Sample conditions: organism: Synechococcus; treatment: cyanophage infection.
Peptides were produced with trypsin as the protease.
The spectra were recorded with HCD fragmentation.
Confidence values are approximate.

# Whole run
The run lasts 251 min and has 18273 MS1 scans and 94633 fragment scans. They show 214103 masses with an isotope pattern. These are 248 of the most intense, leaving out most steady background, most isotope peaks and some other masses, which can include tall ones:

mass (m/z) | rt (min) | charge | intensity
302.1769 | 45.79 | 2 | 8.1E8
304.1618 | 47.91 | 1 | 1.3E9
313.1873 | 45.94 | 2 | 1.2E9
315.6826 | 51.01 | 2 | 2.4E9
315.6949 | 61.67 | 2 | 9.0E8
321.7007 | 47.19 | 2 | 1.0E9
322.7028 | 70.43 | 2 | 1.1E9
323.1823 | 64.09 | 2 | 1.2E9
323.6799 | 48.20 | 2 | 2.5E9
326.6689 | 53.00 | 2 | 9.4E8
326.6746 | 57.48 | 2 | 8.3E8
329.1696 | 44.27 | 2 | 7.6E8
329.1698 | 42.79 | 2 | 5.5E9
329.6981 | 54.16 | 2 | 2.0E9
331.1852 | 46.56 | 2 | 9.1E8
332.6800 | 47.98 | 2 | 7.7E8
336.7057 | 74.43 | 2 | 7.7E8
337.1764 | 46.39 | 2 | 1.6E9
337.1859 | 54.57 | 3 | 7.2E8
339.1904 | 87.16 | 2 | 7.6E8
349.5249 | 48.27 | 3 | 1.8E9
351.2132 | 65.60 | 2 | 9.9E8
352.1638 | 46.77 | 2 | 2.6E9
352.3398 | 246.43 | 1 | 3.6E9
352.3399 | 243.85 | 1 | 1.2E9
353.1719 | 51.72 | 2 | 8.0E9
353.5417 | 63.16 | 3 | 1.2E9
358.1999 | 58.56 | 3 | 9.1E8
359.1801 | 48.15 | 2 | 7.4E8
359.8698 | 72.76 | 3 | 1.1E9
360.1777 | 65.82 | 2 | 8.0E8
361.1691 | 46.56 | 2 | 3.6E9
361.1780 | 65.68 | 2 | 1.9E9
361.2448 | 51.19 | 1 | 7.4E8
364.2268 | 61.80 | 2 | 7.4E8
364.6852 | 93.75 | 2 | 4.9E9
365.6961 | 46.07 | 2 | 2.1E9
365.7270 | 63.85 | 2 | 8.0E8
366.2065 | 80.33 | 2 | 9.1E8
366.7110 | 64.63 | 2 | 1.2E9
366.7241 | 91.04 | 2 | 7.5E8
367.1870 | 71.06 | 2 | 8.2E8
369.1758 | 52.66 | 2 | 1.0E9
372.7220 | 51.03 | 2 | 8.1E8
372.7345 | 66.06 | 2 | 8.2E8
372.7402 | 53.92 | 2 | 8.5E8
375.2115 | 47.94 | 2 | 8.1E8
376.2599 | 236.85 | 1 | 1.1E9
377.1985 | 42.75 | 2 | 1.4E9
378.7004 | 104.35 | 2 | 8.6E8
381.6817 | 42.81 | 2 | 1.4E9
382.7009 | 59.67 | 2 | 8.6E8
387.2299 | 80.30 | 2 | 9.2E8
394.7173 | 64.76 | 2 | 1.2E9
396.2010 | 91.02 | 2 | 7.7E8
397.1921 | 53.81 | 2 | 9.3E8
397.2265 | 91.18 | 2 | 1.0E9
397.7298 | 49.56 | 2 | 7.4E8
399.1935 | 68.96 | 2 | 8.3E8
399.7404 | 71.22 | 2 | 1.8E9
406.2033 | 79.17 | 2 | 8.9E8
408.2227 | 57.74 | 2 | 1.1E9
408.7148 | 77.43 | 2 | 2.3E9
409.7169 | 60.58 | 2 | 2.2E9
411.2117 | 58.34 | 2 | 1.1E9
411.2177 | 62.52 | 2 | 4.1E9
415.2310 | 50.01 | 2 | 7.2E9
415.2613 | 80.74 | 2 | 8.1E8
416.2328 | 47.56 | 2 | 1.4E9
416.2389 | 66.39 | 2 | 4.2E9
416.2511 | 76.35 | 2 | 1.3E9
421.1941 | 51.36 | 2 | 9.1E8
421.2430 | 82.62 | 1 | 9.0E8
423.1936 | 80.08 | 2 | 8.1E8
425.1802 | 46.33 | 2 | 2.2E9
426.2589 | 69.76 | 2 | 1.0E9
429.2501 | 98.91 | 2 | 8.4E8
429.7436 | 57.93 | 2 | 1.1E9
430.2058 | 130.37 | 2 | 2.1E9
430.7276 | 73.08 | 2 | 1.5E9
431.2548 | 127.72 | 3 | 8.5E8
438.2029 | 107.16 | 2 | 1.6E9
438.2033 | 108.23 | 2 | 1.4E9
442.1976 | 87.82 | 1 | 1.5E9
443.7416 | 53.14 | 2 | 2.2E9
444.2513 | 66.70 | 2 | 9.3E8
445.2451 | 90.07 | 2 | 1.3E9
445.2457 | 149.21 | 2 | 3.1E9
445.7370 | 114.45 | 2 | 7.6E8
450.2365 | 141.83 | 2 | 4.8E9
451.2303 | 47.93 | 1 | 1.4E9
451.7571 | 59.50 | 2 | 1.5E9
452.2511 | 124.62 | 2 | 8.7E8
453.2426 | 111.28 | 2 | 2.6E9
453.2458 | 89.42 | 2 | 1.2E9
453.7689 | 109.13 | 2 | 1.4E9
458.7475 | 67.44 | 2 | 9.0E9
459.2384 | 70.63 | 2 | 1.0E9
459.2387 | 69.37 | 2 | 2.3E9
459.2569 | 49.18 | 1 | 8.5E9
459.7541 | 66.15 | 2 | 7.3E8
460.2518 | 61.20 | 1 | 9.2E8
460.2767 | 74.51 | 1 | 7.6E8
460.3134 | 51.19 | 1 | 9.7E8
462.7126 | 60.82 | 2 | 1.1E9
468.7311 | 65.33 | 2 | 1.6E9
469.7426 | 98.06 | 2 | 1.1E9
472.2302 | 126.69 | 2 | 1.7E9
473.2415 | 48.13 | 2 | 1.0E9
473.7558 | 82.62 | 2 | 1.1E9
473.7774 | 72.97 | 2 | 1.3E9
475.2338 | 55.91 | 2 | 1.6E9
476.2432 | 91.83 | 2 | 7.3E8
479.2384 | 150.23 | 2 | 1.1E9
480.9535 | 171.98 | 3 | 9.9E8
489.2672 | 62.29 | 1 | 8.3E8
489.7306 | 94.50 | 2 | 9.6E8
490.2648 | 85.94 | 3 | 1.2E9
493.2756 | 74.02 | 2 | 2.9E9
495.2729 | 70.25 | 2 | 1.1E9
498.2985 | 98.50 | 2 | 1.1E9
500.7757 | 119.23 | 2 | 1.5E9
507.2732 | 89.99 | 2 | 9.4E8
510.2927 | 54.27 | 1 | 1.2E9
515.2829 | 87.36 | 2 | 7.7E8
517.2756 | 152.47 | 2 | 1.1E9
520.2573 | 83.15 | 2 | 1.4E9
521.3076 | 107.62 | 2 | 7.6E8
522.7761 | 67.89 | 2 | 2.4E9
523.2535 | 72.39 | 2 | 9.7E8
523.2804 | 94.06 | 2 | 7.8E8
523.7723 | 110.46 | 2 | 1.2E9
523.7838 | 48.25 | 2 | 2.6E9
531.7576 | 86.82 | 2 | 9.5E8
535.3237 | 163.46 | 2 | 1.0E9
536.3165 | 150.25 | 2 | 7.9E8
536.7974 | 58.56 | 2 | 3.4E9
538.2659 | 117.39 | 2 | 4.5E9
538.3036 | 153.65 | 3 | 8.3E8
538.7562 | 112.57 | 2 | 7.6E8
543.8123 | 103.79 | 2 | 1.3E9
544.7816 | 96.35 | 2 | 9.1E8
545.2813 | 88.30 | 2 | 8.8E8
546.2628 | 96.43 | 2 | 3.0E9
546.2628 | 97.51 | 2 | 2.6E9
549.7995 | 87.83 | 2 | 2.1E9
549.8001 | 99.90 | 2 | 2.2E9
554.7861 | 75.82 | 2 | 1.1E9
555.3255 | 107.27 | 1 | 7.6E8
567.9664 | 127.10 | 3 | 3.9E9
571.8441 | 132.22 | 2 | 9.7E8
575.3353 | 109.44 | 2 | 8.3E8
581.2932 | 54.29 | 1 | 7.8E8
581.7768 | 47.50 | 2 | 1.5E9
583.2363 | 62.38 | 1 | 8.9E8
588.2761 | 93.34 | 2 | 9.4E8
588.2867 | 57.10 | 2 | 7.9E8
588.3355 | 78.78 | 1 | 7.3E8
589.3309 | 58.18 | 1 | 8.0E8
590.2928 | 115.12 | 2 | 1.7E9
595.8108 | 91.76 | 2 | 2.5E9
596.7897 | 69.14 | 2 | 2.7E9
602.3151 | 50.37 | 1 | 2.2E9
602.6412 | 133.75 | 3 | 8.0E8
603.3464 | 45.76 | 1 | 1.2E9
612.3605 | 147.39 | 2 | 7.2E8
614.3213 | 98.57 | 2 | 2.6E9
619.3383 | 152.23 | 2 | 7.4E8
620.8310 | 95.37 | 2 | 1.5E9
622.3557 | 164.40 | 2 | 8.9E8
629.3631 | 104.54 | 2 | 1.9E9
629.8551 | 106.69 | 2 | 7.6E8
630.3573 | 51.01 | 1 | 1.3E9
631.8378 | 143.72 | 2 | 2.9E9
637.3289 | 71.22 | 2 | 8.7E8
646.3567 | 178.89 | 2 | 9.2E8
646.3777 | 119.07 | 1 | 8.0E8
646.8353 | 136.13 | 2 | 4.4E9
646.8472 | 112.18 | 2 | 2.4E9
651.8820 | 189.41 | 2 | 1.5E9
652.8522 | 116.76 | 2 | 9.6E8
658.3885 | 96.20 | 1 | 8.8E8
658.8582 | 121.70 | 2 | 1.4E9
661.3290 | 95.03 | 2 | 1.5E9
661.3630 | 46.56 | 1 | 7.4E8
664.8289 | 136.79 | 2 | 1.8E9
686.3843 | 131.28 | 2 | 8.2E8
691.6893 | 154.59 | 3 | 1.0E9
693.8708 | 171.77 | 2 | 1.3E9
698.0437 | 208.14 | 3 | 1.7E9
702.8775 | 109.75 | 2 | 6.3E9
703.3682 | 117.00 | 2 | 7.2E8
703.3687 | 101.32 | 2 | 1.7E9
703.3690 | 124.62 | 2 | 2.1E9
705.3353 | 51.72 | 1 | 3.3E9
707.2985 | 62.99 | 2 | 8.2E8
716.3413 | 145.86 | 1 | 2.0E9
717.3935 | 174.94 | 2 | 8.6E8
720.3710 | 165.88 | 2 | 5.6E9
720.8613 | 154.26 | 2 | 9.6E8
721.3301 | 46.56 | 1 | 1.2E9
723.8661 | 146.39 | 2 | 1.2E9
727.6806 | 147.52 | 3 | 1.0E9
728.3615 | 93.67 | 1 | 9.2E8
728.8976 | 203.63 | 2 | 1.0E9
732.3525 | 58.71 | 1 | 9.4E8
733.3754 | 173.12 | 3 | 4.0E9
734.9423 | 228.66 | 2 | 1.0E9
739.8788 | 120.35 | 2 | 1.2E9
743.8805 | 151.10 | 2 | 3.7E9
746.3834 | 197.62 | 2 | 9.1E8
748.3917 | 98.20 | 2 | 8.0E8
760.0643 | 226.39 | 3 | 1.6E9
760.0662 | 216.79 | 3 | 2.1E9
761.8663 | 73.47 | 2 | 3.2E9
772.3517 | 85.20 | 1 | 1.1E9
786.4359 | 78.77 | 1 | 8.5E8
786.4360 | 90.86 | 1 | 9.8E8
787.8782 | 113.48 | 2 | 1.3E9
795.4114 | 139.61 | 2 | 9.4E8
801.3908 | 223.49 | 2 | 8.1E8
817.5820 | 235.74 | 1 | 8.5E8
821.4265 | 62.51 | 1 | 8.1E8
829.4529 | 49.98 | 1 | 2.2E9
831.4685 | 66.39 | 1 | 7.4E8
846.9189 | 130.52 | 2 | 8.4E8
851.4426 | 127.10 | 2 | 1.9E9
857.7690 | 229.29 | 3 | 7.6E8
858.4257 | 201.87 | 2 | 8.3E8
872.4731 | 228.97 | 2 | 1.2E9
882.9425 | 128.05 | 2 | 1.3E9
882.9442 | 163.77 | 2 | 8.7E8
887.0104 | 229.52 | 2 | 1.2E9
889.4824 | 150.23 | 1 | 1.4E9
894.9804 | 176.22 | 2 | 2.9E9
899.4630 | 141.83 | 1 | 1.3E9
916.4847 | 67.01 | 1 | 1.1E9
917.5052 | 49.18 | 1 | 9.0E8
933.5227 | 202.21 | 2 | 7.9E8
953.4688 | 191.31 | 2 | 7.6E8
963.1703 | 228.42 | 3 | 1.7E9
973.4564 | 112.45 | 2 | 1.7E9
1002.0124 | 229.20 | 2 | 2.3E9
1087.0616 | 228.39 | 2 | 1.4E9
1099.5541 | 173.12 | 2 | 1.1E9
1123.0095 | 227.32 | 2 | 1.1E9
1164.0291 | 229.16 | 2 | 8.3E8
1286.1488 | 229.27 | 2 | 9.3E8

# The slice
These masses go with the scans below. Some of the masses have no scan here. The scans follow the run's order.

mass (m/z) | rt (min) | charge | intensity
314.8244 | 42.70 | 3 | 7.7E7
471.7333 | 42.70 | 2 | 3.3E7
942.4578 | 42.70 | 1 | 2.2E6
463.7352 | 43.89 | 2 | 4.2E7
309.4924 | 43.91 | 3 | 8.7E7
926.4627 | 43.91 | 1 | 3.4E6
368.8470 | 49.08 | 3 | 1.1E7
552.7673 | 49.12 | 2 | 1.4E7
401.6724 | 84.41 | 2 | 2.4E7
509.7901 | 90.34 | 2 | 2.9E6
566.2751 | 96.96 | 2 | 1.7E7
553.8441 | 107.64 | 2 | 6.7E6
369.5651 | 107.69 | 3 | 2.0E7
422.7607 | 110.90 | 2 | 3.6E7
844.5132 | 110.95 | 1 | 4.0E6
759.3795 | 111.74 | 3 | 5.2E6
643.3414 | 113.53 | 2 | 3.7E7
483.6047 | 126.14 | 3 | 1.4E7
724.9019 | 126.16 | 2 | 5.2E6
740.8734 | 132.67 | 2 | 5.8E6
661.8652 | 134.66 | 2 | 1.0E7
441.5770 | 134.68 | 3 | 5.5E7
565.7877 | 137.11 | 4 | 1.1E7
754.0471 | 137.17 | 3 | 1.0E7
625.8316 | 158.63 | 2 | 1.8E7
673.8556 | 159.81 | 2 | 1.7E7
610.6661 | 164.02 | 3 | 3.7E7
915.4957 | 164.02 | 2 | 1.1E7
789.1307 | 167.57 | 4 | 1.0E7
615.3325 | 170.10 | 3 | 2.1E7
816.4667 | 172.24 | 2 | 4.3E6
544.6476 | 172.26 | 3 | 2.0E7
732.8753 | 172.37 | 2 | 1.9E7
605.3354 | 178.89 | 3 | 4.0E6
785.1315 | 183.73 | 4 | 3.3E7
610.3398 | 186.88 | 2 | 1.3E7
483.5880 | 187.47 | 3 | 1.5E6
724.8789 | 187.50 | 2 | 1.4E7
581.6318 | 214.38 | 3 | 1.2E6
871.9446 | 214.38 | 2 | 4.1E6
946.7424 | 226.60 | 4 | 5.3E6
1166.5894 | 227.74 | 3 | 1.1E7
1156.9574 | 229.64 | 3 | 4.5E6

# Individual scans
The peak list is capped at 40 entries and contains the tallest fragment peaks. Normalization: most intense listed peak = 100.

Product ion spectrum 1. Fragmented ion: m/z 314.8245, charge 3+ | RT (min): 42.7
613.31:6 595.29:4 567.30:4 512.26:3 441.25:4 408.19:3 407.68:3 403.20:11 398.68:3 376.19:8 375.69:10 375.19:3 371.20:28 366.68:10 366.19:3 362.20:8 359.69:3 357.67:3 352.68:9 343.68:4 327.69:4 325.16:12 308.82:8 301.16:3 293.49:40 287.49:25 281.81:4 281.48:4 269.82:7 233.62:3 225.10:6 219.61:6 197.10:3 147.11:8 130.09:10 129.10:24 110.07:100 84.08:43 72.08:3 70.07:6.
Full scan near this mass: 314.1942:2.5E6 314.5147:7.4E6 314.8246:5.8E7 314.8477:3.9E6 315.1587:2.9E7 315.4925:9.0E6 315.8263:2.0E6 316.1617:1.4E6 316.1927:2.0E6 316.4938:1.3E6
Ranked matches:
  HSGRPGGM[+15.9949]K, 99%
Ions assigned:
70.07 → imm. P
84.08 → imm. K-17
110.07 → imm. H
129.10 → y1-18
130.09 → y1-17
147.11 → y1
197.10 → a2
219.61 → b4^2
225.10 → b2
293.49 → precursor-64^3
301.16 → internal-SGR
308.82 → precursor-18^3
325.16 → b7^2
327.69 → y7-64^2
359.69 → y7^2
371.20 → y8-64^2
398.68 → b8^2
403.20 → y8^2
408.19 → y4
441.25 → y5-64

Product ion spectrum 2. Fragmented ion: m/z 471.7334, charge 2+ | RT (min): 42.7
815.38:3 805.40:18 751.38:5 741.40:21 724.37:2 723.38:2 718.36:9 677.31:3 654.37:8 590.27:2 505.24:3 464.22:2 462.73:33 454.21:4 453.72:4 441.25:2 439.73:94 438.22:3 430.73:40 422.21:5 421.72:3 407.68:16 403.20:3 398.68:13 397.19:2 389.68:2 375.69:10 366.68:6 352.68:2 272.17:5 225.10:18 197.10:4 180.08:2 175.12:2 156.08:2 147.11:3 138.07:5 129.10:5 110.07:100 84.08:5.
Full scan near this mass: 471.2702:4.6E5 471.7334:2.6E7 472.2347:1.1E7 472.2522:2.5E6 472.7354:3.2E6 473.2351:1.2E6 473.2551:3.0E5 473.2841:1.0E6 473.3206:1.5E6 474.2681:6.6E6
The same neutral mass as scan 1, in a different charge state and at about the same time. The peaks in common include scan 1's b2, b8^2, y1 and y8^2.
Ranked matches:
  HSGRPGGM[+15.9949]K, 98%
Ions assigned:
84.08 → imm. K-17
110.07 → imm. H
129.10 → y1-18
147.11 → y1
197.10 → a2
225.10 → b2
389.68 → b8-18^2
398.68 → b8^2
403.20 → y8^2
438.22 → b4
439.73 → precursor-64^2
441.25 → y5-64
462.73 → precursor-18^2
505.24 → y5
654.37 → y7-64
718.36 → y7
741.40 → y8-64
805.40 → y8

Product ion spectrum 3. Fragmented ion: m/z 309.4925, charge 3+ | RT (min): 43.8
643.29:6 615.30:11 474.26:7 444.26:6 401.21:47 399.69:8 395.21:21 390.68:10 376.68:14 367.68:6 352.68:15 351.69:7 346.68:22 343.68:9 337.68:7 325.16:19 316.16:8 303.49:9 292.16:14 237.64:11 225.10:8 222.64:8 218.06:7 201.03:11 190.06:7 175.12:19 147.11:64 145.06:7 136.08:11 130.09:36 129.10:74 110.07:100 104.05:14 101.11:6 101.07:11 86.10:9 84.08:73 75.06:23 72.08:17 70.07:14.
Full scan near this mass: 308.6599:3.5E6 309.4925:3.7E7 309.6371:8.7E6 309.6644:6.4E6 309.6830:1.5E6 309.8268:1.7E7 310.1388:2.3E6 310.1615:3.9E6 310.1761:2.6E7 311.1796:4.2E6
Relative to scan 1, the neutral mass is about 16.00 Da lighter. Shared peaks include scan 1's b2, b7^2 and y1. Shifted by that mass, divided by the ion's charge: that scan's b8^2 to 390.68, y7^2 to 351.69, y8^2 to 395.21.
Ranked matches:
  HSGRPGGMK, 98%
Ions assigned:
70.07 → imm. P
84.08 → imm. K-17
101.11 → imm. K
104.05 → imm. M
110.07 → imm. H
129.10 → y1-18
130.09 → y1-17
147.11 → y1
225.10 → b2
303.49 → precursor-18^3
316.16 → b7-18^2
325.16 → b7^2
351.69 → y7^2
390.68 → b8^2
395.21 → y8^2

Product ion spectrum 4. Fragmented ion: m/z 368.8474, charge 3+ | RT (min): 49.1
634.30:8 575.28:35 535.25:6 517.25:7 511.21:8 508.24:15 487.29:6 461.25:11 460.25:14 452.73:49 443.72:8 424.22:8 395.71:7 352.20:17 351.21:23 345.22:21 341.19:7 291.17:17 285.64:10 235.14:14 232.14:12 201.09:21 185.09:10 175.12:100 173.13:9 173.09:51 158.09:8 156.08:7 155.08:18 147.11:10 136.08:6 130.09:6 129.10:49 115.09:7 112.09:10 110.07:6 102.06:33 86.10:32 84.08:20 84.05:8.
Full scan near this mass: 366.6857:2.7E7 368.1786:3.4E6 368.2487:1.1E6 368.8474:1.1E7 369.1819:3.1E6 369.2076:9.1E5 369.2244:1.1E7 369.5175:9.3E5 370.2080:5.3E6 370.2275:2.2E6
Ranked matches:
  AEGGSKDDLGR, 99%
Ions assigned:
84.05 → imm. E-18
84.08 → imm. K-17
86.10 → imm. L/I
102.06 → imm. E
112.09 → imm. R-17
158.09 → y1-17
173.09 → a2
175.12 → y1
201.09 → b2
232.14 → y2
345.22 → y3
395.71 → y7^2
443.72 → y9-18^2
452.73 → y9^2
460.25 → y4
508.24 → y10-18^2
517.25 → y10^2
575.28 → y5

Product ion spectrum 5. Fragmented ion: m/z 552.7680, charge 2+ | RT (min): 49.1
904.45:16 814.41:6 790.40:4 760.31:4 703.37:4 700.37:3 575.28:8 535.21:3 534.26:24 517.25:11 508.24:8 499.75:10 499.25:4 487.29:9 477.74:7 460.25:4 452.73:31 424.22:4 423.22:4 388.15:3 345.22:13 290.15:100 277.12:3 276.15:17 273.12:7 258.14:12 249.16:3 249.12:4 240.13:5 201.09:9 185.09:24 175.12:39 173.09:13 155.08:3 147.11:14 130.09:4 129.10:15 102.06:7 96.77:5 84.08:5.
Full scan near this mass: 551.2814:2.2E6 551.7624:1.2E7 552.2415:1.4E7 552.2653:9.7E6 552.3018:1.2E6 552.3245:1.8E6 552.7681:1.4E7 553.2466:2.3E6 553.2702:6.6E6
Same neutral mass as scan 4, at another charge and at about the same time. Shared peaks include that scan's b2, y1, y3, y4, y5, y9^2 and y10^2.
Ranked matches:
  AEGGSKDDLGR, 99%
Ions assigned:
84.08 → imm. K-17
102.06 → imm. E
173.09 → a2
175.12 → y1
201.09 → b2
345.22 → y3
424.22 → y8^2
452.73 → y9^2
460.25 → y4
508.24 → y10-18^2
517.25 → y10^2
575.28 → y5
703.37 → y6
760.31 → b8
790.40 → y7
904.45 → y9

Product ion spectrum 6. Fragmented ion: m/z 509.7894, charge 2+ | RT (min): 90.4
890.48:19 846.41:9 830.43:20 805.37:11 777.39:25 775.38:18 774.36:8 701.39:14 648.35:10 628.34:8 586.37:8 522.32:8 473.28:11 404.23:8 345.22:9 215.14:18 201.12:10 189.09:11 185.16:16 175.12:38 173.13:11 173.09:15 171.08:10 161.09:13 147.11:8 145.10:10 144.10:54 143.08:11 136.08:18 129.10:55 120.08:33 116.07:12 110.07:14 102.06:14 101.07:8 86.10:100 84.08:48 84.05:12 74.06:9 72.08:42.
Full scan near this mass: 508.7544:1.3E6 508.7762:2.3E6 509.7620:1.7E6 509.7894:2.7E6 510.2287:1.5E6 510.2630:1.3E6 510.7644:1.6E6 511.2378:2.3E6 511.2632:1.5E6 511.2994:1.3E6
Ranked matches:
  KLEMLGTAR, 50%
  KIEMLGTAR, 50%
The I/L forms fit the peaks equally well.
Ions assigned for the first candidate:
74.06 → imm. T
84.05 → imm. E-18
84.08 → imm. K-17
86.10 → imm. L/I
102.06 → imm. E
175.12 → y1
404.23 → y4
648.35 → y6
777.39 → y7
890.48 → y8

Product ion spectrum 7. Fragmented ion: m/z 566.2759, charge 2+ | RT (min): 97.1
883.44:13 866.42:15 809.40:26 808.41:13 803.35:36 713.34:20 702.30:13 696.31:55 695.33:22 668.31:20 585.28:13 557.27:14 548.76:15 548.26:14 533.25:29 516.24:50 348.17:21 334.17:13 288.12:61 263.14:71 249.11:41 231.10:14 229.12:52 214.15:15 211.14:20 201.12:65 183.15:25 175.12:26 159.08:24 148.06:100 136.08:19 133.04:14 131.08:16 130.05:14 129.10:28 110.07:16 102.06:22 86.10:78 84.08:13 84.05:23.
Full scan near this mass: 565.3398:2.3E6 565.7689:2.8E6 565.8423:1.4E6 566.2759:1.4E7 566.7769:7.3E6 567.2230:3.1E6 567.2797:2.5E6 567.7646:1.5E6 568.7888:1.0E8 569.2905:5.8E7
Ranked matches:
  QLGHNYIGTE, 90%
Ions assigned:
84.05 → imm. E-18
86.10 → imm. L/I
102.06 → imm. E
110.07 → imm. H
130.05 → y1-18
131.08 → internal-GT-28
136.08 → imm. Y
148.06 → y1
159.08 → internal-GT
214.15 → a2
231.10 → y2-18
249.11 → y2
288.12 → y3-18
348.17 → b6-18^2
533.25 → b5-17
557.27 → precursor-18^2
695.33 → b6-18
713.34 → b6
808.41 → b7-18
809.40 → b7-17
866.42 → b8-17
883.44 → b8

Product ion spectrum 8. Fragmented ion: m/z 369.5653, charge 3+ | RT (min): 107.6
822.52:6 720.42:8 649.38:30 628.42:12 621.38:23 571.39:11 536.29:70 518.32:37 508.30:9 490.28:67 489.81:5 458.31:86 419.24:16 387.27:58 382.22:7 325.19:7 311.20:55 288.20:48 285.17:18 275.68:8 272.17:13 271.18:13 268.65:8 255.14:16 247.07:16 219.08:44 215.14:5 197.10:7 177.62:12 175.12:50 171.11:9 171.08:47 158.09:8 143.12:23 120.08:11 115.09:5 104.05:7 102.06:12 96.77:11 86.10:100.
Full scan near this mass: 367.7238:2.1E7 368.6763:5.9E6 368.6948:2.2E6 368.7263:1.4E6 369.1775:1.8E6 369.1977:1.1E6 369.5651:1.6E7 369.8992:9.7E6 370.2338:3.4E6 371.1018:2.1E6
Ranked matches:
  AGRPPGLAVLR, 99%
Ions assigned:
86.10 → imm. L/I
143.12 → internal-GL-28
158.09 → y1-17
171.11 → internal-GL
175.12 → y1
268.65 → b6^2
271.18 → y2-17
285.17 → b3
288.20 → y2
325.19 → b7^2
382.22 → b4
387.27 → y3
458.31 → y4
489.81 → y9^2
508.30 → a6
518.32 → y10^2
536.29 → b6
571.39 → y5
621.38 → a7
628.42 → y6
649.38 → b7
720.42 → b8
822.52 → y8

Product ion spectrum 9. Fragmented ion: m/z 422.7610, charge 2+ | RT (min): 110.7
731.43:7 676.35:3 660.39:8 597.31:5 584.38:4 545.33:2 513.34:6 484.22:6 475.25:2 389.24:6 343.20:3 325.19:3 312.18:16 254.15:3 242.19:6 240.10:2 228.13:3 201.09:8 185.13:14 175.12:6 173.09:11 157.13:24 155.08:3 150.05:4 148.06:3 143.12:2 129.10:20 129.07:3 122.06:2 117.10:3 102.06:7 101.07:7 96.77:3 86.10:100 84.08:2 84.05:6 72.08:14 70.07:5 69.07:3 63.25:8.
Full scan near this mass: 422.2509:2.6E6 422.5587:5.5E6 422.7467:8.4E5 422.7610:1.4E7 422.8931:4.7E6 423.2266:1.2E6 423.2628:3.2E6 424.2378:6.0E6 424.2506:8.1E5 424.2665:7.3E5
Ranked matches:
  IAGTLKLE, 99%
Ions assigned:
84.05 → imm. E-18
84.08 → imm. K-17
86.10 → imm. L/I
101.07 → internal-AG-28
102.06 → imm. E
129.07 → internal-AG
148.06 → y1
157.13 → a2
185.13 → b2
242.19 → internal-LK
325.19 → b4-18
343.20 → b4
389.24 → y3
584.38 → b6
660.39 → y6
731.43 → y7

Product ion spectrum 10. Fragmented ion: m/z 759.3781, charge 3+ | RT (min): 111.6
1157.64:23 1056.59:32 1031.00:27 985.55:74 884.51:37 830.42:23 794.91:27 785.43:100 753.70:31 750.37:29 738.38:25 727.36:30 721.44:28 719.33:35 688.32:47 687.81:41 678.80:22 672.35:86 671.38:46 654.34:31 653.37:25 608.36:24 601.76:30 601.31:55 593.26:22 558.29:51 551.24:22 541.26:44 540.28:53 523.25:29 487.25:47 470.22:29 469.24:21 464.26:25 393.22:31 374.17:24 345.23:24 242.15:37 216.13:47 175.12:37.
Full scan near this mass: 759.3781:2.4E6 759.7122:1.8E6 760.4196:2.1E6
Ranked matches:
  SKTNDAAGDGTTTATVLAHAM[+15.9949]VK, 99%
Ions assigned:
216.13 → b2
393.22 → y3
464.26 → y4
551.24 → b12-18^2
601.31 → y5
601.76 → b13-18^2
608.36 → y6-64
672.35 → y6
687.81 → b15-18^2
688.32 → b7
753.70 → precursor-17^3
785.43 → y7
794.91 → y16^2
830.42 → y17^2
884.51 → y8
985.55 → y9
1031.00 → y21^2
1056.59 → y10
1157.64 → y11

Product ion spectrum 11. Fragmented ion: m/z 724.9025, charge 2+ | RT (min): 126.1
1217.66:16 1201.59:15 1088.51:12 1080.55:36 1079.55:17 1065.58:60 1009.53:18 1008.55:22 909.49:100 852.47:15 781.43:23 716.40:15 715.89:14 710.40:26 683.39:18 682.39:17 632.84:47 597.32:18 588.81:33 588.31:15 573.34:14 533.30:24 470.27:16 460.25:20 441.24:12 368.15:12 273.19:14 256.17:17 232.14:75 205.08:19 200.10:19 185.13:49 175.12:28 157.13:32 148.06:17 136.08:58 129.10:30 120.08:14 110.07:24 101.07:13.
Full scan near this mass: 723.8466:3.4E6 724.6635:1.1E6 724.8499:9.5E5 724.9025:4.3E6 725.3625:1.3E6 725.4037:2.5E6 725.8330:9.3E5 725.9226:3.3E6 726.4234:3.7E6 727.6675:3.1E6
Ranked matches:
  ALAQGVAAAHIVDGR, 99%
Ions assigned:
101.07 → imm. Q
110.07 → imm. H
157.13 → a2
175.12 → y1
185.13 → b2
200.10 → internal-AQ
232.14 → y2
256.17 → b3
441.24 → b5
533.30 → y11^2
588.31 → y12-18^2
588.81 → y12-17^2
597.32 → y12^2
632.84 → y13^2
682.39 → b8
715.89 → precursor-18^2
716.40 → precursor-17^2
909.49 → y9
1008.55 → y10
1065.58 → y11
1217.66 → b13

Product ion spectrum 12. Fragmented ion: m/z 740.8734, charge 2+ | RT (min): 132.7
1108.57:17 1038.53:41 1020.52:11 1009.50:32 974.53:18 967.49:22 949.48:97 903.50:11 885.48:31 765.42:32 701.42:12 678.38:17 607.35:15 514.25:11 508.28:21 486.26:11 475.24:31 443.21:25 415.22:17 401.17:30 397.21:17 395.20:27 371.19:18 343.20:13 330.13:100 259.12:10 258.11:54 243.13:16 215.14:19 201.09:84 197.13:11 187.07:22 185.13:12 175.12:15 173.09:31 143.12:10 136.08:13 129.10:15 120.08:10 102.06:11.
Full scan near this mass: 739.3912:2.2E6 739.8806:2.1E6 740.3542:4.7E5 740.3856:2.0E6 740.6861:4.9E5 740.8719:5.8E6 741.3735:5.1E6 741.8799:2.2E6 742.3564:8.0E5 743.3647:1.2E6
Ranked matches:
  AEEIAW[+15.9949]SAVIM[+15.9949]TK, 90%
Ions assigned:
102.06 → imm. E
129.10 → y1-18
173.09 → a2
185.13 → internal-IA
201.09 → b2
215.14 → internal-EI-28
243.13 → internal-EI
330.13 → b3
395.20 → y3
415.22 → a4
443.21 → b4
475.24 → y8-18^2
486.26 → a5
508.28 → y4
514.25 → b5
607.35 → y5
678.38 → y6
701.42 → y7-64
765.42 → y7
903.50 → y8-64
949.48 → y8-18
967.49 → y8
974.53 → y9-64
1020.52 → y9-18
1038.53 → y9

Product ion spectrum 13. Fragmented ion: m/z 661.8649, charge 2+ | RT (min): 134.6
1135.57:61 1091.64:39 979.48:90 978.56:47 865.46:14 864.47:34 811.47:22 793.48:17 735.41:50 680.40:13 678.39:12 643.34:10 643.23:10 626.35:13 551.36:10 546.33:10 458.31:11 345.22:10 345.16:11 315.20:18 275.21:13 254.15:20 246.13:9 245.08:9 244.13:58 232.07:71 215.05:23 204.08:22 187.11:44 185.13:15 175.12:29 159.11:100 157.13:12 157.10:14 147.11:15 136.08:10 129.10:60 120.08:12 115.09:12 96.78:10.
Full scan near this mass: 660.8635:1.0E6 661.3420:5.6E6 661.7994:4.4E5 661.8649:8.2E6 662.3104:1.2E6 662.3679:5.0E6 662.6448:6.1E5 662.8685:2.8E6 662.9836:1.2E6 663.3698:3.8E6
Ranked matches:
  AC[+57.0215]LNAIEYLKK, 99%
Ions assigned:
129.10 → y1-18
136.08 → imm. Y
147.11 → y1
204.08 → a2
232.07 → b2
275.21 → y2
345.16 → b3
546.33 → y9^2
551.36 → y4
626.35 → y10^2
680.40 → y5
793.48 → y6
978.56 → y8
1091.64 → y9

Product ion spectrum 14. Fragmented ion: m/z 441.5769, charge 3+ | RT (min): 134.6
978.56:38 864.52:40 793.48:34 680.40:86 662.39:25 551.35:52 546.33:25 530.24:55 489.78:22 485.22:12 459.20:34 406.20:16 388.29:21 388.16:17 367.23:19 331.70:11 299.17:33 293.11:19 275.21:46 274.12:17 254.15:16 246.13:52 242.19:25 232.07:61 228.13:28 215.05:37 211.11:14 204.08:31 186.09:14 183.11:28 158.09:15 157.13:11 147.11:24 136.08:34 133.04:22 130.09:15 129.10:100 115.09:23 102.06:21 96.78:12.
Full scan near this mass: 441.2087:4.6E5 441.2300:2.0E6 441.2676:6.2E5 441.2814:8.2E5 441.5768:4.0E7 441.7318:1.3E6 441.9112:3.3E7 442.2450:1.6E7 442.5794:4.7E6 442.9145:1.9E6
Same neutral mass as scan 13, in a different charge state and at about the same time. The peaks in common include that scan's b2, y1, y2, y4, y5, y6, y8 and y9^2.
Ranked matches:
  AC[+57.0215]LNAIEYLKK, 99%
Ions assigned:
102.06 → imm. E
129.10 → y1-18
130.09 → y1-17
133.04 → imm. C(cam)
136.08 → imm. Y
147.11 → y1
158.09 → internal-NA-28
186.09 → internal-NA
204.08 → a2
228.13 → internal-LN
232.07 → b2
242.19 → internal-LK
246.13 → internal-C[+57.0215]L-28
274.12 → internal-C[+57.0215]L
275.21 → y2
293.11 → internal-EY
299.17 → internal-LNA
331.70 → y5-18^2
388.16 → internal-C[+57.0215]LN
388.29 → y3
406.20 → internal-IEY
459.20 → b4
489.78 → y8^2
530.24 → b5
546.33 → y9^2
551.35 → y4
662.39 → y5-18
680.40 → y5
793.48 → y6
864.52 → y7
978.56 → y8

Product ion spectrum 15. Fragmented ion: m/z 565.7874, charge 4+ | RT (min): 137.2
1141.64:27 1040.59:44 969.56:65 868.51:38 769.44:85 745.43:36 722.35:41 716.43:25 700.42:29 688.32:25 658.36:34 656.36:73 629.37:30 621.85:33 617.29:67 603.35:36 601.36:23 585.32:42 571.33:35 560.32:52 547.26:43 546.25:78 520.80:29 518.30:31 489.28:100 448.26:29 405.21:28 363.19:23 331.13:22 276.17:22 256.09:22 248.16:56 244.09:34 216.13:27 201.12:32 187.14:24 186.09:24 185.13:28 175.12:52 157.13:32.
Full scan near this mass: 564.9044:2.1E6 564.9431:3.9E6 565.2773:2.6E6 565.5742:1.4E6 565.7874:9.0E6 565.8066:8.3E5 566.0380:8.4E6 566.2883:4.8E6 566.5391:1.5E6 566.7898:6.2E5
Relative to scan 10, this peptide measures about 15.99 Da lighter. The peaks in common include scan 10's b2 and b7. Shifted by that mass: that scan's y4 to 448.26, y5 to 585.32, y6 to 656.36, y7 to 769.44, y8 to 868.51.
Ranked matches:
  SKTNDAAGDGTTTATVLAHAMVK, 99%
Ions assigned:
157.13 → internal-LA-28
185.13 → internal-LA
201.12 → internal-TV
216.13 → b2
244.09 → internal-AGD
331.13 → internal-TND
448.26 → y4
520.80 → y10^2
546.25 → b5
571.33 → y11^2
585.32 → y5
617.29 → b6
621.85 → y12^2
656.36 → y6
688.32 → b7
769.44 → y7
868.51 → y8
969.56 → y9
1040.59 → y10
1141.64 → y11

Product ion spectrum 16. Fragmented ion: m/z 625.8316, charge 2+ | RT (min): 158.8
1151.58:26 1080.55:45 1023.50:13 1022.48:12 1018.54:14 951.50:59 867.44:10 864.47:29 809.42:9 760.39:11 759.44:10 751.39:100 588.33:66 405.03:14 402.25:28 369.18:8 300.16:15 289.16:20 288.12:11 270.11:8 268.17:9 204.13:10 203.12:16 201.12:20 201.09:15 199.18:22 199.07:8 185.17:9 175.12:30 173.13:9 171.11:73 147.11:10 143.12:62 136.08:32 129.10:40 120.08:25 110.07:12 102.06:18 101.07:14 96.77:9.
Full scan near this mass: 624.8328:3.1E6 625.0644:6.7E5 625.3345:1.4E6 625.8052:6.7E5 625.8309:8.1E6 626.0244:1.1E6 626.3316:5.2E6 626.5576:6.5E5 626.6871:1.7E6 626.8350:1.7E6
Ranked matches: none found

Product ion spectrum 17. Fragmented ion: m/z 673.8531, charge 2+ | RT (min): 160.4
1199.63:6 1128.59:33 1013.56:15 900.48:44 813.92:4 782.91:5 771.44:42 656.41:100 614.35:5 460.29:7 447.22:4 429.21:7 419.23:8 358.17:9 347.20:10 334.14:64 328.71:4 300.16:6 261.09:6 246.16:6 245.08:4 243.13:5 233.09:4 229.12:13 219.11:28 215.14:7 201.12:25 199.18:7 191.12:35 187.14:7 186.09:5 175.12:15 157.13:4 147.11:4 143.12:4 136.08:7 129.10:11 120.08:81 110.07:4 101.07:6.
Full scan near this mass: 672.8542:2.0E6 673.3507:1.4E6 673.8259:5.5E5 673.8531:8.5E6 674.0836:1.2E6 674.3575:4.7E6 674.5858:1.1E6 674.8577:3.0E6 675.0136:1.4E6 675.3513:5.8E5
Ranked matches:
  FADLEDPVLTAR, 99%
Ions assigned:
120.08 → imm. F
175.12 → y1
187.14 → internal-LT-28
191.12 → a2
201.12 → internal-DL-28
215.14 → internal-LT
219.11 → b2
229.12 → internal-DL
243.13 → internal-LE
245.08 → internal-ED
246.16 → y2
300.16 → internal-ADL
328.71 → y6^2
334.14 → b3
347.20 → y3
419.23 → a4
429.21 → b4-18
447.22 → b4
460.29 → y4
656.41 → y6
771.44 → y7
900.48 → y8
1013.56 → y9
1128.59 → y10
1199.63 → y11

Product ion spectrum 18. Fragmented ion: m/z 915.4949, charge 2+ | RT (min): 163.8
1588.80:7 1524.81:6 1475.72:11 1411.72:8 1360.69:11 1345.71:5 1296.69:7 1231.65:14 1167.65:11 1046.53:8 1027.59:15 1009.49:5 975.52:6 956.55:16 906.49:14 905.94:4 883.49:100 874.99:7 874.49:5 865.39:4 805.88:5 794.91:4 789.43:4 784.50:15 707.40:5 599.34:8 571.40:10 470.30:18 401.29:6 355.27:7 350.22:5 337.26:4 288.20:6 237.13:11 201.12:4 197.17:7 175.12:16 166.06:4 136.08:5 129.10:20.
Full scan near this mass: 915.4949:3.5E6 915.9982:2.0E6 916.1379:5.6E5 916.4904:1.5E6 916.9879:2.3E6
Ranked matches:
  KLLDEGM[+15.9949]AGDNVGLLLR, 99%
Ions assigned:
175.12 → y1
288.20 → y2
337.26 → b3-18
355.27 → b3
401.29 → y3
470.30 → b4
571.40 → y5
599.34 → b5
784.50 → y7
794.91 → y15^2
883.49 → precursor-64^2
906.49 → precursor-18^2
956.55 → y9
1027.59 → y10
1167.65 → y12-64
1231.65 → y12
1296.69 → y13-64
1360.69 → y13
1411.72 → y14-64
1475.72 → y14
1524.81 → y15-64
1588.80 → y15

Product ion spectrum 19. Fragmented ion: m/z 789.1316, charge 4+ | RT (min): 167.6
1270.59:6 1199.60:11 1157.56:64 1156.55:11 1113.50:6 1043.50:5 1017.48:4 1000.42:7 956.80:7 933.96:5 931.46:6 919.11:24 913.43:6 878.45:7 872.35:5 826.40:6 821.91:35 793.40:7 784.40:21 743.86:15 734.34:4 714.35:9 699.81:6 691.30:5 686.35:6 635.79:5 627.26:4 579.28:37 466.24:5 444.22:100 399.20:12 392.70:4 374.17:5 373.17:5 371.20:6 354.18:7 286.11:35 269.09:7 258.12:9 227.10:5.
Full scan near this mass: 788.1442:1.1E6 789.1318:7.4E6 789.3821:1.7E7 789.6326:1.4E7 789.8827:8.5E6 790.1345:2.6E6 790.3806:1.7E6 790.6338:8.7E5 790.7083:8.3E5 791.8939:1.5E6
Ranked matches:
  EGDVKGSSNAGVM[+15.9949]QLGVDTLPEFPKDPGDR with a sodium ion in place of a proton (+21.982 Da); the site is not settled, 40%
  something unlisted, 60%
Ions assigned:
227.10 → internal-PE
373.17 → internal-GVDT
374.17 → internal-PEF
392.70 → y7^2
444.22 → y4
466.24 → y8^2
579.28 → y10^2
627.26 → b13-17^2
686.35 → y12^2
714.35 → internal-PEFPKD
743.86 → y13^2
784.40 → y7
793.40 → y14^2
821.91 → y15^2
878.45 → y16^2
931.46 → y8
1157.56 → y10

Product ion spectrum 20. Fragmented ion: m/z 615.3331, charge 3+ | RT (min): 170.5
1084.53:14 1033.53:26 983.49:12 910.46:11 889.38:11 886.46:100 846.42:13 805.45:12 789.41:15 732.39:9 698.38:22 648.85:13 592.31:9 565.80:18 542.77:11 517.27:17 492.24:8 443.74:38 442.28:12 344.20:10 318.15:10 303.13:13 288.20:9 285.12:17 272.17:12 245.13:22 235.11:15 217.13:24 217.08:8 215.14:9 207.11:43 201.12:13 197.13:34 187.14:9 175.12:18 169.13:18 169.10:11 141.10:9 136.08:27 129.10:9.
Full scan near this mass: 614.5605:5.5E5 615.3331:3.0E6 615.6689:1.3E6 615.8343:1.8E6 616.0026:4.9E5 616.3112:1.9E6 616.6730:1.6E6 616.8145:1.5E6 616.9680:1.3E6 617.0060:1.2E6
Ranked matches:
  SFTIVIVTHNMQQAVR, 99%
Ions assigned:
175.12 → y1
207.11 → a2
235.11 → b2
318.15 → b3-18
492.24 → y8^2
542.77 → y9^2
592.31 → y10^2
648.85 → y11^2
698.38 → y12^2
732.39 → y6
805.45 → y14^2
846.42 → y7
983.49 → y8
1084.53 → y9

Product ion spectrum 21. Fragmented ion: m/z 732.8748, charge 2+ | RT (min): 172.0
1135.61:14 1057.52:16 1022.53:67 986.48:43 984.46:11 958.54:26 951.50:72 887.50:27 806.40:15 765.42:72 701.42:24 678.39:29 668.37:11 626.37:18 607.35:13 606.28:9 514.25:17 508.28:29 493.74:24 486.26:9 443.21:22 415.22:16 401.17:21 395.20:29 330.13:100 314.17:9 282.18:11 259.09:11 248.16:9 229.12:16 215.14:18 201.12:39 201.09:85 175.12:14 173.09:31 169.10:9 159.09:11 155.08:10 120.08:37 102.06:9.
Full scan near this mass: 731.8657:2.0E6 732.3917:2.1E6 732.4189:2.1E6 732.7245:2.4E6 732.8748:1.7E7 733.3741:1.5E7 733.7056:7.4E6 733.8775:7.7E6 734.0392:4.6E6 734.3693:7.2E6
Against scan 12, this peptide measures about 16.00 Da lighter. Recurring here: that scan's b3, b4, b5, y3, y4, y5, y6 and y7. Moved by the same mass: scan 12's y8 to 951.50, y9 to 1022.53.
Ranked matches:
  AEEIAWSAVIM[+15.9949]TK, 99%
Ions assigned:
102.06 → imm. E
159.09 → imm. W
173.09 → a2
201.09 → b2
248.16 → y2
259.09 → internal-EE
314.17 → internal-EIA
330.13 → b3
395.20 → y3
415.22 → a4
443.21 → b4
486.26 → a5
508.28 → y4
514.25 → b5
607.35 → y5
678.39 → y6
701.42 → y7-64
765.42 → y7
887.50 → y8-64
951.50 → y8
958.54 → y9-64
1022.53 → y9
1135.61 → y10

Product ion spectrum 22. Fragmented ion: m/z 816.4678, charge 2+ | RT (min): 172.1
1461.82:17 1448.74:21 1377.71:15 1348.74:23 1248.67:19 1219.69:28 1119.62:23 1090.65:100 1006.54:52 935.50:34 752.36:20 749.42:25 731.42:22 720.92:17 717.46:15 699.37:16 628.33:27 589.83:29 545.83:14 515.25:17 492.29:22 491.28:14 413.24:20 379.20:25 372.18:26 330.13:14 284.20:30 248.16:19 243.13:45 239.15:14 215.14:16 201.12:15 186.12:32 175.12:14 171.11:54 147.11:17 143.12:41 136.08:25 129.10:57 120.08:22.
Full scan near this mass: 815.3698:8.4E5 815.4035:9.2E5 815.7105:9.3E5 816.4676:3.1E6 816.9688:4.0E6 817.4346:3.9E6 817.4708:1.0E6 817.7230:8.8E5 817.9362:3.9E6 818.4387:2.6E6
Ranked matches:
  AVLEEPYILLTDKK, 99%
Ions assigned:
129.10 → y1-18
136.08 → imm. Y
143.12 → a2
147.11 → y1
171.11 → b2
284.20 → b3
372.18 → internal-LEE
413.24 → b4
491.28 → y4
545.83 → y9^2
717.46 → y6
731.42 → y12^2
1090.65 → y9
1219.69 → y10
1348.74 → y11
1461.82 → y12

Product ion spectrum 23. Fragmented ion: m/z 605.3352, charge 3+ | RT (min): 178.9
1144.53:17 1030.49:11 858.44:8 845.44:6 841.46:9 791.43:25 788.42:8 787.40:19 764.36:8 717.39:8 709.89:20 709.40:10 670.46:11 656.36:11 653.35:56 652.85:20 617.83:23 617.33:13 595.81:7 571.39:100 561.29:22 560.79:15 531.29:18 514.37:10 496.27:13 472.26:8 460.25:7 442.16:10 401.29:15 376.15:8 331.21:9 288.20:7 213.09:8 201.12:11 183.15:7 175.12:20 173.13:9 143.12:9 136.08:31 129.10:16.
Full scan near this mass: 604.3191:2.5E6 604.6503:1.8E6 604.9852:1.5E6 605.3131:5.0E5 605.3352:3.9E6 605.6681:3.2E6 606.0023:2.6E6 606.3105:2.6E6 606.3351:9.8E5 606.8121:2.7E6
Compared with scan 18, this peptide measures about 15.99 Da lighter. Recurring here: that scan's y1, y2, y3 and y5.
Ranked matches:
  KLLDEGMAGDNVGLLLR, 99%
Ions assigned:
175.12 → y1
288.20 → y2
401.29 → y3
514.37 → y4
571.39 → y5
656.36 → b6
670.46 → y6
787.40 → b7
858.44 → b8
1030.49 → b10
1144.53 → b11

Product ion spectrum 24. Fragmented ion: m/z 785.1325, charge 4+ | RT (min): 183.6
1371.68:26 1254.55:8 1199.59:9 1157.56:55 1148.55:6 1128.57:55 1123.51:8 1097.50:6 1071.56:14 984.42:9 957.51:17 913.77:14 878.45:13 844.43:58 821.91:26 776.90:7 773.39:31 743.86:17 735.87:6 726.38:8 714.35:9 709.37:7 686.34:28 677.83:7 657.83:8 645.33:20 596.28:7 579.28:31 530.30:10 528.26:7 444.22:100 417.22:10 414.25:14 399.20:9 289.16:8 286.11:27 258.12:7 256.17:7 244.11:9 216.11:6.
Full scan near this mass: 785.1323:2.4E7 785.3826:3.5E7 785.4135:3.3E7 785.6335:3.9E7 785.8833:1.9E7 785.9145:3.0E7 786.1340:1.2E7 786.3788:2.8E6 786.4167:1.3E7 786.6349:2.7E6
Ranked matches:
  EGDVKGSSNAGVMQLGVDTLPEFPKDPGDR, carrying a sodium ion in place of a proton (+21.982 Da) at an undetermined site, 40%
  something unlisted, 60%
Ions assigned:
444.22 → y4
579.28 → y10^2
677.83 → y12-17^2
686.34 → y12^2
714.35 → internal-PEFPKD
743.86 → y13^2
821.91 → y15^2
878.45 → y16^2
1157.56 → y10
1371.68 → y12

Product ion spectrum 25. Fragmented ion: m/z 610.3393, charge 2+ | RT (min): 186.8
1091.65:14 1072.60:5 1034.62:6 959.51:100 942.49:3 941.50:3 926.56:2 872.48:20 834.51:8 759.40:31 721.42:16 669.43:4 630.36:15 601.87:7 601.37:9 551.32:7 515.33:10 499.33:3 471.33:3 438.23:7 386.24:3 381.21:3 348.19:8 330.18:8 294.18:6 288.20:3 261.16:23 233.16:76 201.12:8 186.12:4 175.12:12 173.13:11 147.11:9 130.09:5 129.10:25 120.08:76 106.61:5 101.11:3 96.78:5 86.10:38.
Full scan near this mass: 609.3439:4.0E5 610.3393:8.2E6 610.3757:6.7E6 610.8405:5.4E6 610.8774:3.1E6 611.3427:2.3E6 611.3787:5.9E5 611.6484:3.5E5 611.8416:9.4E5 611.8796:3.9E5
Ranked matches:
  FLSLEDNLLR, 99%
Ions assigned:
86.10 → imm. L/I
120.08 → imm. F
173.13 → internal-LS-28
175.12 → y1
201.12 → internal-LS
233.16 → a2
261.16 → b2
288.20 → y2
330.18 → b3-18
348.19 → b3
515.33 → y4
630.36 → y5
759.40 → y6
872.48 → y7
941.50 → y8-18
942.49 → y8-17
959.51 → y8
1072.60 → y9

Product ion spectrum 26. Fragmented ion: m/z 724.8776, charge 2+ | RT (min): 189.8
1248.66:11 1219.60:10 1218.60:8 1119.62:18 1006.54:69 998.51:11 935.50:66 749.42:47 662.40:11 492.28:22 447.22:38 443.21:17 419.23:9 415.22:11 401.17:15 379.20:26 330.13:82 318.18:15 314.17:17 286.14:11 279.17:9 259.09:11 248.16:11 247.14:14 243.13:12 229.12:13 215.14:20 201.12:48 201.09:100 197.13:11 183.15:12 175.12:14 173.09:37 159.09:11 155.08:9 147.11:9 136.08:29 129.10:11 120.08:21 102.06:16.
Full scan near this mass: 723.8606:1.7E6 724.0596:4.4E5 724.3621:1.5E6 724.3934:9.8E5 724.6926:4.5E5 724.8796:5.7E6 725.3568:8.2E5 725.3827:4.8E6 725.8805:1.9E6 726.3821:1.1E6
Against scan 21, this peptide measures about 15.99 Da lighter. Recurring here: scan 21's b2, b3, b4 and y2. Moved by the same mass: scan 21's y3 to 379.20, y4 to 492.28, y7 to 749.42, y8 to 935.50, y9 to 1006.54.
Ranked matches:
  AEEIAWSAVIMTK, 99%
Ions assigned:
102.06 → imm. E
129.10 → y1-18
147.11 → y1
159.09 → imm. W
173.09 → a2
201.09 → b2
215.14 → internal-EI-28
243.13 → internal-EI
248.16 → y2
259.09 → internal-EE
314.17 → internal-EIA
330.13 → b3
379.20 → y3
415.22 → a4
443.21 → b4
492.28 → y4
749.42 → y7
935.50 → y8
1006.54 → y9
1119.62 → y10
1248.66 → y11

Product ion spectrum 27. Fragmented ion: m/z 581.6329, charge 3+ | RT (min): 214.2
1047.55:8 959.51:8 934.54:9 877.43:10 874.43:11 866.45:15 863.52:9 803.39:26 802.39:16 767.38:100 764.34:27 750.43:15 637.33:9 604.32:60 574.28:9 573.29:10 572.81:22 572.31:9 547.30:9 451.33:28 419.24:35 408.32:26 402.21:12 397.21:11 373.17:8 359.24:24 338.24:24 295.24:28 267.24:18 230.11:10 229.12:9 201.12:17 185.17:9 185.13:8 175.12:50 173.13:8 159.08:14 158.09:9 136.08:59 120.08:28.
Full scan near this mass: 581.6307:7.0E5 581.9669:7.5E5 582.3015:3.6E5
Ranked matches:
  LSGDLYDLVYGQPFR, 99%
Ions assigned:
120.08 → imm. F
136.08 → imm. Y
158.09 → y1-17
173.13 → a2
175.12 → y1
201.12 → b2
229.12 → internal-DL
373.17 → b4
402.21 → y3-17
419.24 → y3
547.30 → y4
604.32 → y5
764.34 → b7
767.38 → y6
866.45 → y7
877.43 → b8

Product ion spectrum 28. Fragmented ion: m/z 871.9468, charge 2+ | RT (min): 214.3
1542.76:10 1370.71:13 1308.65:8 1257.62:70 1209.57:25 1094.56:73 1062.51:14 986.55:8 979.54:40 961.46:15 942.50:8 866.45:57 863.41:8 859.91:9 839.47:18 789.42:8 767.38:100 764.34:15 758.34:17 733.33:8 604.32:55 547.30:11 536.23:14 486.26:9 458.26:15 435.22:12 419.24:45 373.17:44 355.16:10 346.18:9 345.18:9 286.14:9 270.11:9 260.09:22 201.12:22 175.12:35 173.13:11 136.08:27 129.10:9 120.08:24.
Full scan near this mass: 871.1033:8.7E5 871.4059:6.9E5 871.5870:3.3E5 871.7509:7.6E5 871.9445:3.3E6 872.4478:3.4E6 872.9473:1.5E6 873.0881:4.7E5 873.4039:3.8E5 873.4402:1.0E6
Same neutral mass as scan 27, in a different charge state and at about the same time. Shared peaks include scan 27's b4, b7, y1, y3, y4, y5, y6 and y7.
Ranked matches:
  LSGDLYDLVYGQPFR, 99%
Ions assigned:
120.08 → imm. F
136.08 → imm. Y
173.13 → a2
175.12 → y1
201.12 → b2
260.09 → internal-SGD
286.14 → internal-GDL
345.18 → a4
355.16 → b4-18
373.17 → b4
419.24 → y3
458.26 → a5
486.26 → b5
547.30 → y4
604.32 → y5
764.34 → b7
767.38 → y6
866.45 → y7
979.54 → y8
1094.56 → y9
1257.62 → y10
1370.71 → y11
1542.76 → y13

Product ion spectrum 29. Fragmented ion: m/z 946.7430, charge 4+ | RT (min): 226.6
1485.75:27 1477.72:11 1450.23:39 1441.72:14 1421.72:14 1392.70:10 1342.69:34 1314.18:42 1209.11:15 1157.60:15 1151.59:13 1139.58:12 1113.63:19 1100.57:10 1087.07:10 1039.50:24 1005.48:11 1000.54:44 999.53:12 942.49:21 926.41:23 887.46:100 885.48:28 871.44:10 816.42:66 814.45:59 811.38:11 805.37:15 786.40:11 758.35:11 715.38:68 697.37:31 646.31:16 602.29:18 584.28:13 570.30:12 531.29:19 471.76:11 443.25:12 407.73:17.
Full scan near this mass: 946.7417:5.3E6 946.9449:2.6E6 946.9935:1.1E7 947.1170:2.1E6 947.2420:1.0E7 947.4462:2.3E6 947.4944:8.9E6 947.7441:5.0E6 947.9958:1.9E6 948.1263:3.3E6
Ranked matches:
  DIGYYLRH[+15.9949]ITYSLVAGGTGPLDEYLIAGLDEINR, 20%
  DIGYYLRHITYSLVAGGTGP[+15.9949]LDEYLIAGLDEINR, 10%
  something unlisted, 70%
The doubt is over which residue is modified.
Ions assigned for the first candidate:
531.29 → y4
646.31 → y5
816.42 → y7
887.46 → y8
1000.54 → y9
1087.07 → y21^2
1113.63 → y10
1392.70 → b25^2

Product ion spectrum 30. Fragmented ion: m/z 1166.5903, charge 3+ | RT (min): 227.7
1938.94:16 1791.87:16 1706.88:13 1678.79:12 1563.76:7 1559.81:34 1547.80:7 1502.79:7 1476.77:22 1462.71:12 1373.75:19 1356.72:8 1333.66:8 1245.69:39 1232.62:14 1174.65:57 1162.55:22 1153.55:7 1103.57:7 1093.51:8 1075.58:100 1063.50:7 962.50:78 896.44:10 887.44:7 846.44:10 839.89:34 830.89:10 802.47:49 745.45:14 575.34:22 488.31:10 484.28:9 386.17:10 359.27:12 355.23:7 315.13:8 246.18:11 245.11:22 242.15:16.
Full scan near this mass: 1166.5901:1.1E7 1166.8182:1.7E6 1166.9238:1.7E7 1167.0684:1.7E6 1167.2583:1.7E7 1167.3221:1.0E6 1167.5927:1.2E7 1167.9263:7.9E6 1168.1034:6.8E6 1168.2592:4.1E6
Ranked matches:
  AGILETNFKEETETDLFGEQAVLC[+57.0215]GGLSELVK, 99%
Ions assigned:
242.15 → b3
246.18 → y2
315.13 → internal-GEQ
355.23 → b4
359.27 → y3
386.17 → internal-GEQA
484.28 → b5
488.31 → y4
575.34 → y5
745.45 → y7
802.47 → y8
830.89 → b15-18^2
839.89 → b15^2
846.44 → b8
887.44 → b16-18^2
896.44 → b16^2
962.50 → y9
1075.58 → y10
1103.57 → b10
1153.55 → b21-18^2
1162.55 → b21^2
1174.65 → y11
1232.62 → b11
1245.69 → y12
1333.66 → b12
1356.72 → y13-17
1373.75 → y13
1462.71 → b13
1502.79 → y14
1559.81 → y15
1563.76 → b14
1678.79 → b15
1706.88 → y16
1791.87 → b16
1938.94 → b17

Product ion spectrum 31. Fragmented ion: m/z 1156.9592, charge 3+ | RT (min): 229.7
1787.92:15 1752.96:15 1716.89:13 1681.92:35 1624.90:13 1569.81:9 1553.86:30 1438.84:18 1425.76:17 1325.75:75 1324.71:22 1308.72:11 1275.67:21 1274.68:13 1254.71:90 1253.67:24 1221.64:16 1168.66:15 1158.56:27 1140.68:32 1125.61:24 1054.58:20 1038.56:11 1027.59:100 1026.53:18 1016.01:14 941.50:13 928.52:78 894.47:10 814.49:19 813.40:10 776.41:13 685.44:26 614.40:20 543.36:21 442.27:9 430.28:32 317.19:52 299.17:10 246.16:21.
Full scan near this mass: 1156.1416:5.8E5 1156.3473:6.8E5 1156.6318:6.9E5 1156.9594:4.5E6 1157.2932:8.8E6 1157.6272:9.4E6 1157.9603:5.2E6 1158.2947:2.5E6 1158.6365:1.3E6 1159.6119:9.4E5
Ranked matches:
  LAEGVDLDKIAQATSGFAGADLANLVNEAALLAAR, 90%
Ions assigned:
246.16 → y2
299.17 → internal-LAN
317.19 → y3
430.28 → y4
543.36 → y5
614.40 → y6
685.44 → y7
776.41 → b16-18^2
813.40 → b8
814.49 → y8
894.47 → b18^2
928.52 → y9
941.50 → b9
1016.01 → b21^2
1027.59 → y10
1054.58 → b10
1125.61 → b11
1140.68 → y11
1221.64 → b25^2
1253.67 → b12
1254.71 → y12
1308.72 → y13-17
1324.71 → b13
1325.75 → y13
1425.76 → b14
1438.84 → y14
1553.86 → y15
1569.81 → b16
1624.90 → y16
1681.92 → y17
1716.89 → b17
1752.96 → y18
1787.92 → b18

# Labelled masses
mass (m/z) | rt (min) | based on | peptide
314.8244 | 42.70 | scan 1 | HSGRPGGM[+15.9949]K
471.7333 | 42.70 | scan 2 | HSGRPGGM[+15.9949]K
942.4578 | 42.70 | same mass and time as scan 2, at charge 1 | HSGRPGGM[+15.9949]K
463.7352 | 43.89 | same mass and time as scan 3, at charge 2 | HSGRPGGMK
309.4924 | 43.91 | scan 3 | HSGRPGGMK
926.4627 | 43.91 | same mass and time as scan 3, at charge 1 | HSGRPGGMK
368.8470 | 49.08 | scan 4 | AEGGSKDDLGR
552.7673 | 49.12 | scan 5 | AEGGSKDDLGR
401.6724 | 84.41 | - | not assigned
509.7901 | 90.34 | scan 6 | KLEMLGTAR (I or L uncertain)
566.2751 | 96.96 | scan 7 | QLGHNYIGTE
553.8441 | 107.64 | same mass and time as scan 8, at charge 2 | AGRPPGLAVLR
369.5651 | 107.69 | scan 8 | AGRPPGLAVLR
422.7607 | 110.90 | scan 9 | IAGTLKLE
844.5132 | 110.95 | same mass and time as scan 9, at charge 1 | IAGTLKLE
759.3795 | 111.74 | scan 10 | SKTNDAAGDGTTTATVLAHAM[+15.9949]VK
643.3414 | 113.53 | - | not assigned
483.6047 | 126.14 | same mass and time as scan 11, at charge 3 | ALAQGVAAAHIVDGR
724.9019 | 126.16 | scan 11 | ALAQGVAAAHIVDGR
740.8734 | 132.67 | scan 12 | AEEIAW[+15.9949]SAVIM[+15.9949]TK
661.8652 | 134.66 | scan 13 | AC[+57.0215]LNAIEYLKK
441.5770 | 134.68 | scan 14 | AC[+57.0215]LNAIEYLKK
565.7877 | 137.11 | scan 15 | SKTNDAAGDGTTTATVLAHAMVK
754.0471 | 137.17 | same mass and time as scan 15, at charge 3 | SKTNDAAGDGTTTATVLAHAMVK
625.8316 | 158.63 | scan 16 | not assigned
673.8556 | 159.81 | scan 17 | FADLEDPVLTAR
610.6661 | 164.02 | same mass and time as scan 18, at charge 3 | KLLDEGM[+15.9949]AGDNVGLLLR
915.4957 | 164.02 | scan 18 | KLLDEGM[+15.9949]AGDNVGLLLR
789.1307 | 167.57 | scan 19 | EGDVKGSSNAGVM[+15.9949]QLGVDTLPEFPKDPGDR and a sodium ion in place of a proton (+21.982 Da), position not fixed by the fragments (only a guess)
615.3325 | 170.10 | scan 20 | SFTIVIVTHNMQQAVR
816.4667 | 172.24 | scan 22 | AVLEEPYILLTDKK
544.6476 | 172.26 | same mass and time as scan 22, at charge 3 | AVLEEPYILLTDKK
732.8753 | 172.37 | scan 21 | AEEIAWSAVIM[+15.9949]TK
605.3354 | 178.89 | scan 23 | KLLDEGMAGDNVGLLLR
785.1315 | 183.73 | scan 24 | EGDVKGSSNAGVMQLGVDTLPEFPKDPGDR with a sodium ion in place of a proton (+21.982 Da) (unlocalised) (only a guess)
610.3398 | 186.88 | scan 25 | FLSLEDNLLR
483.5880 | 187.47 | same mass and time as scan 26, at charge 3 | AEEIAWSAVIMTK
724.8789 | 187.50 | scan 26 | AEEIAWSAVIMTK
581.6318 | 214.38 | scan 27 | LSGDLYDLVYGQPFR
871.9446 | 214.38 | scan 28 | LSGDLYDLVYGQPFR
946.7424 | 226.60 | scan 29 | DIGYYLRH[+15.9949]ITYSLVAGGTGPLDEYLIAGLDEINR (only a guess)
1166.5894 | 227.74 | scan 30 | AGILETNFKEETETDLFGEQAVLC[+57.0215]GGLSELVK
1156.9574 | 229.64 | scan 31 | LAEGVDLDKIAQATSGFAGADLANLVNEAALLAAR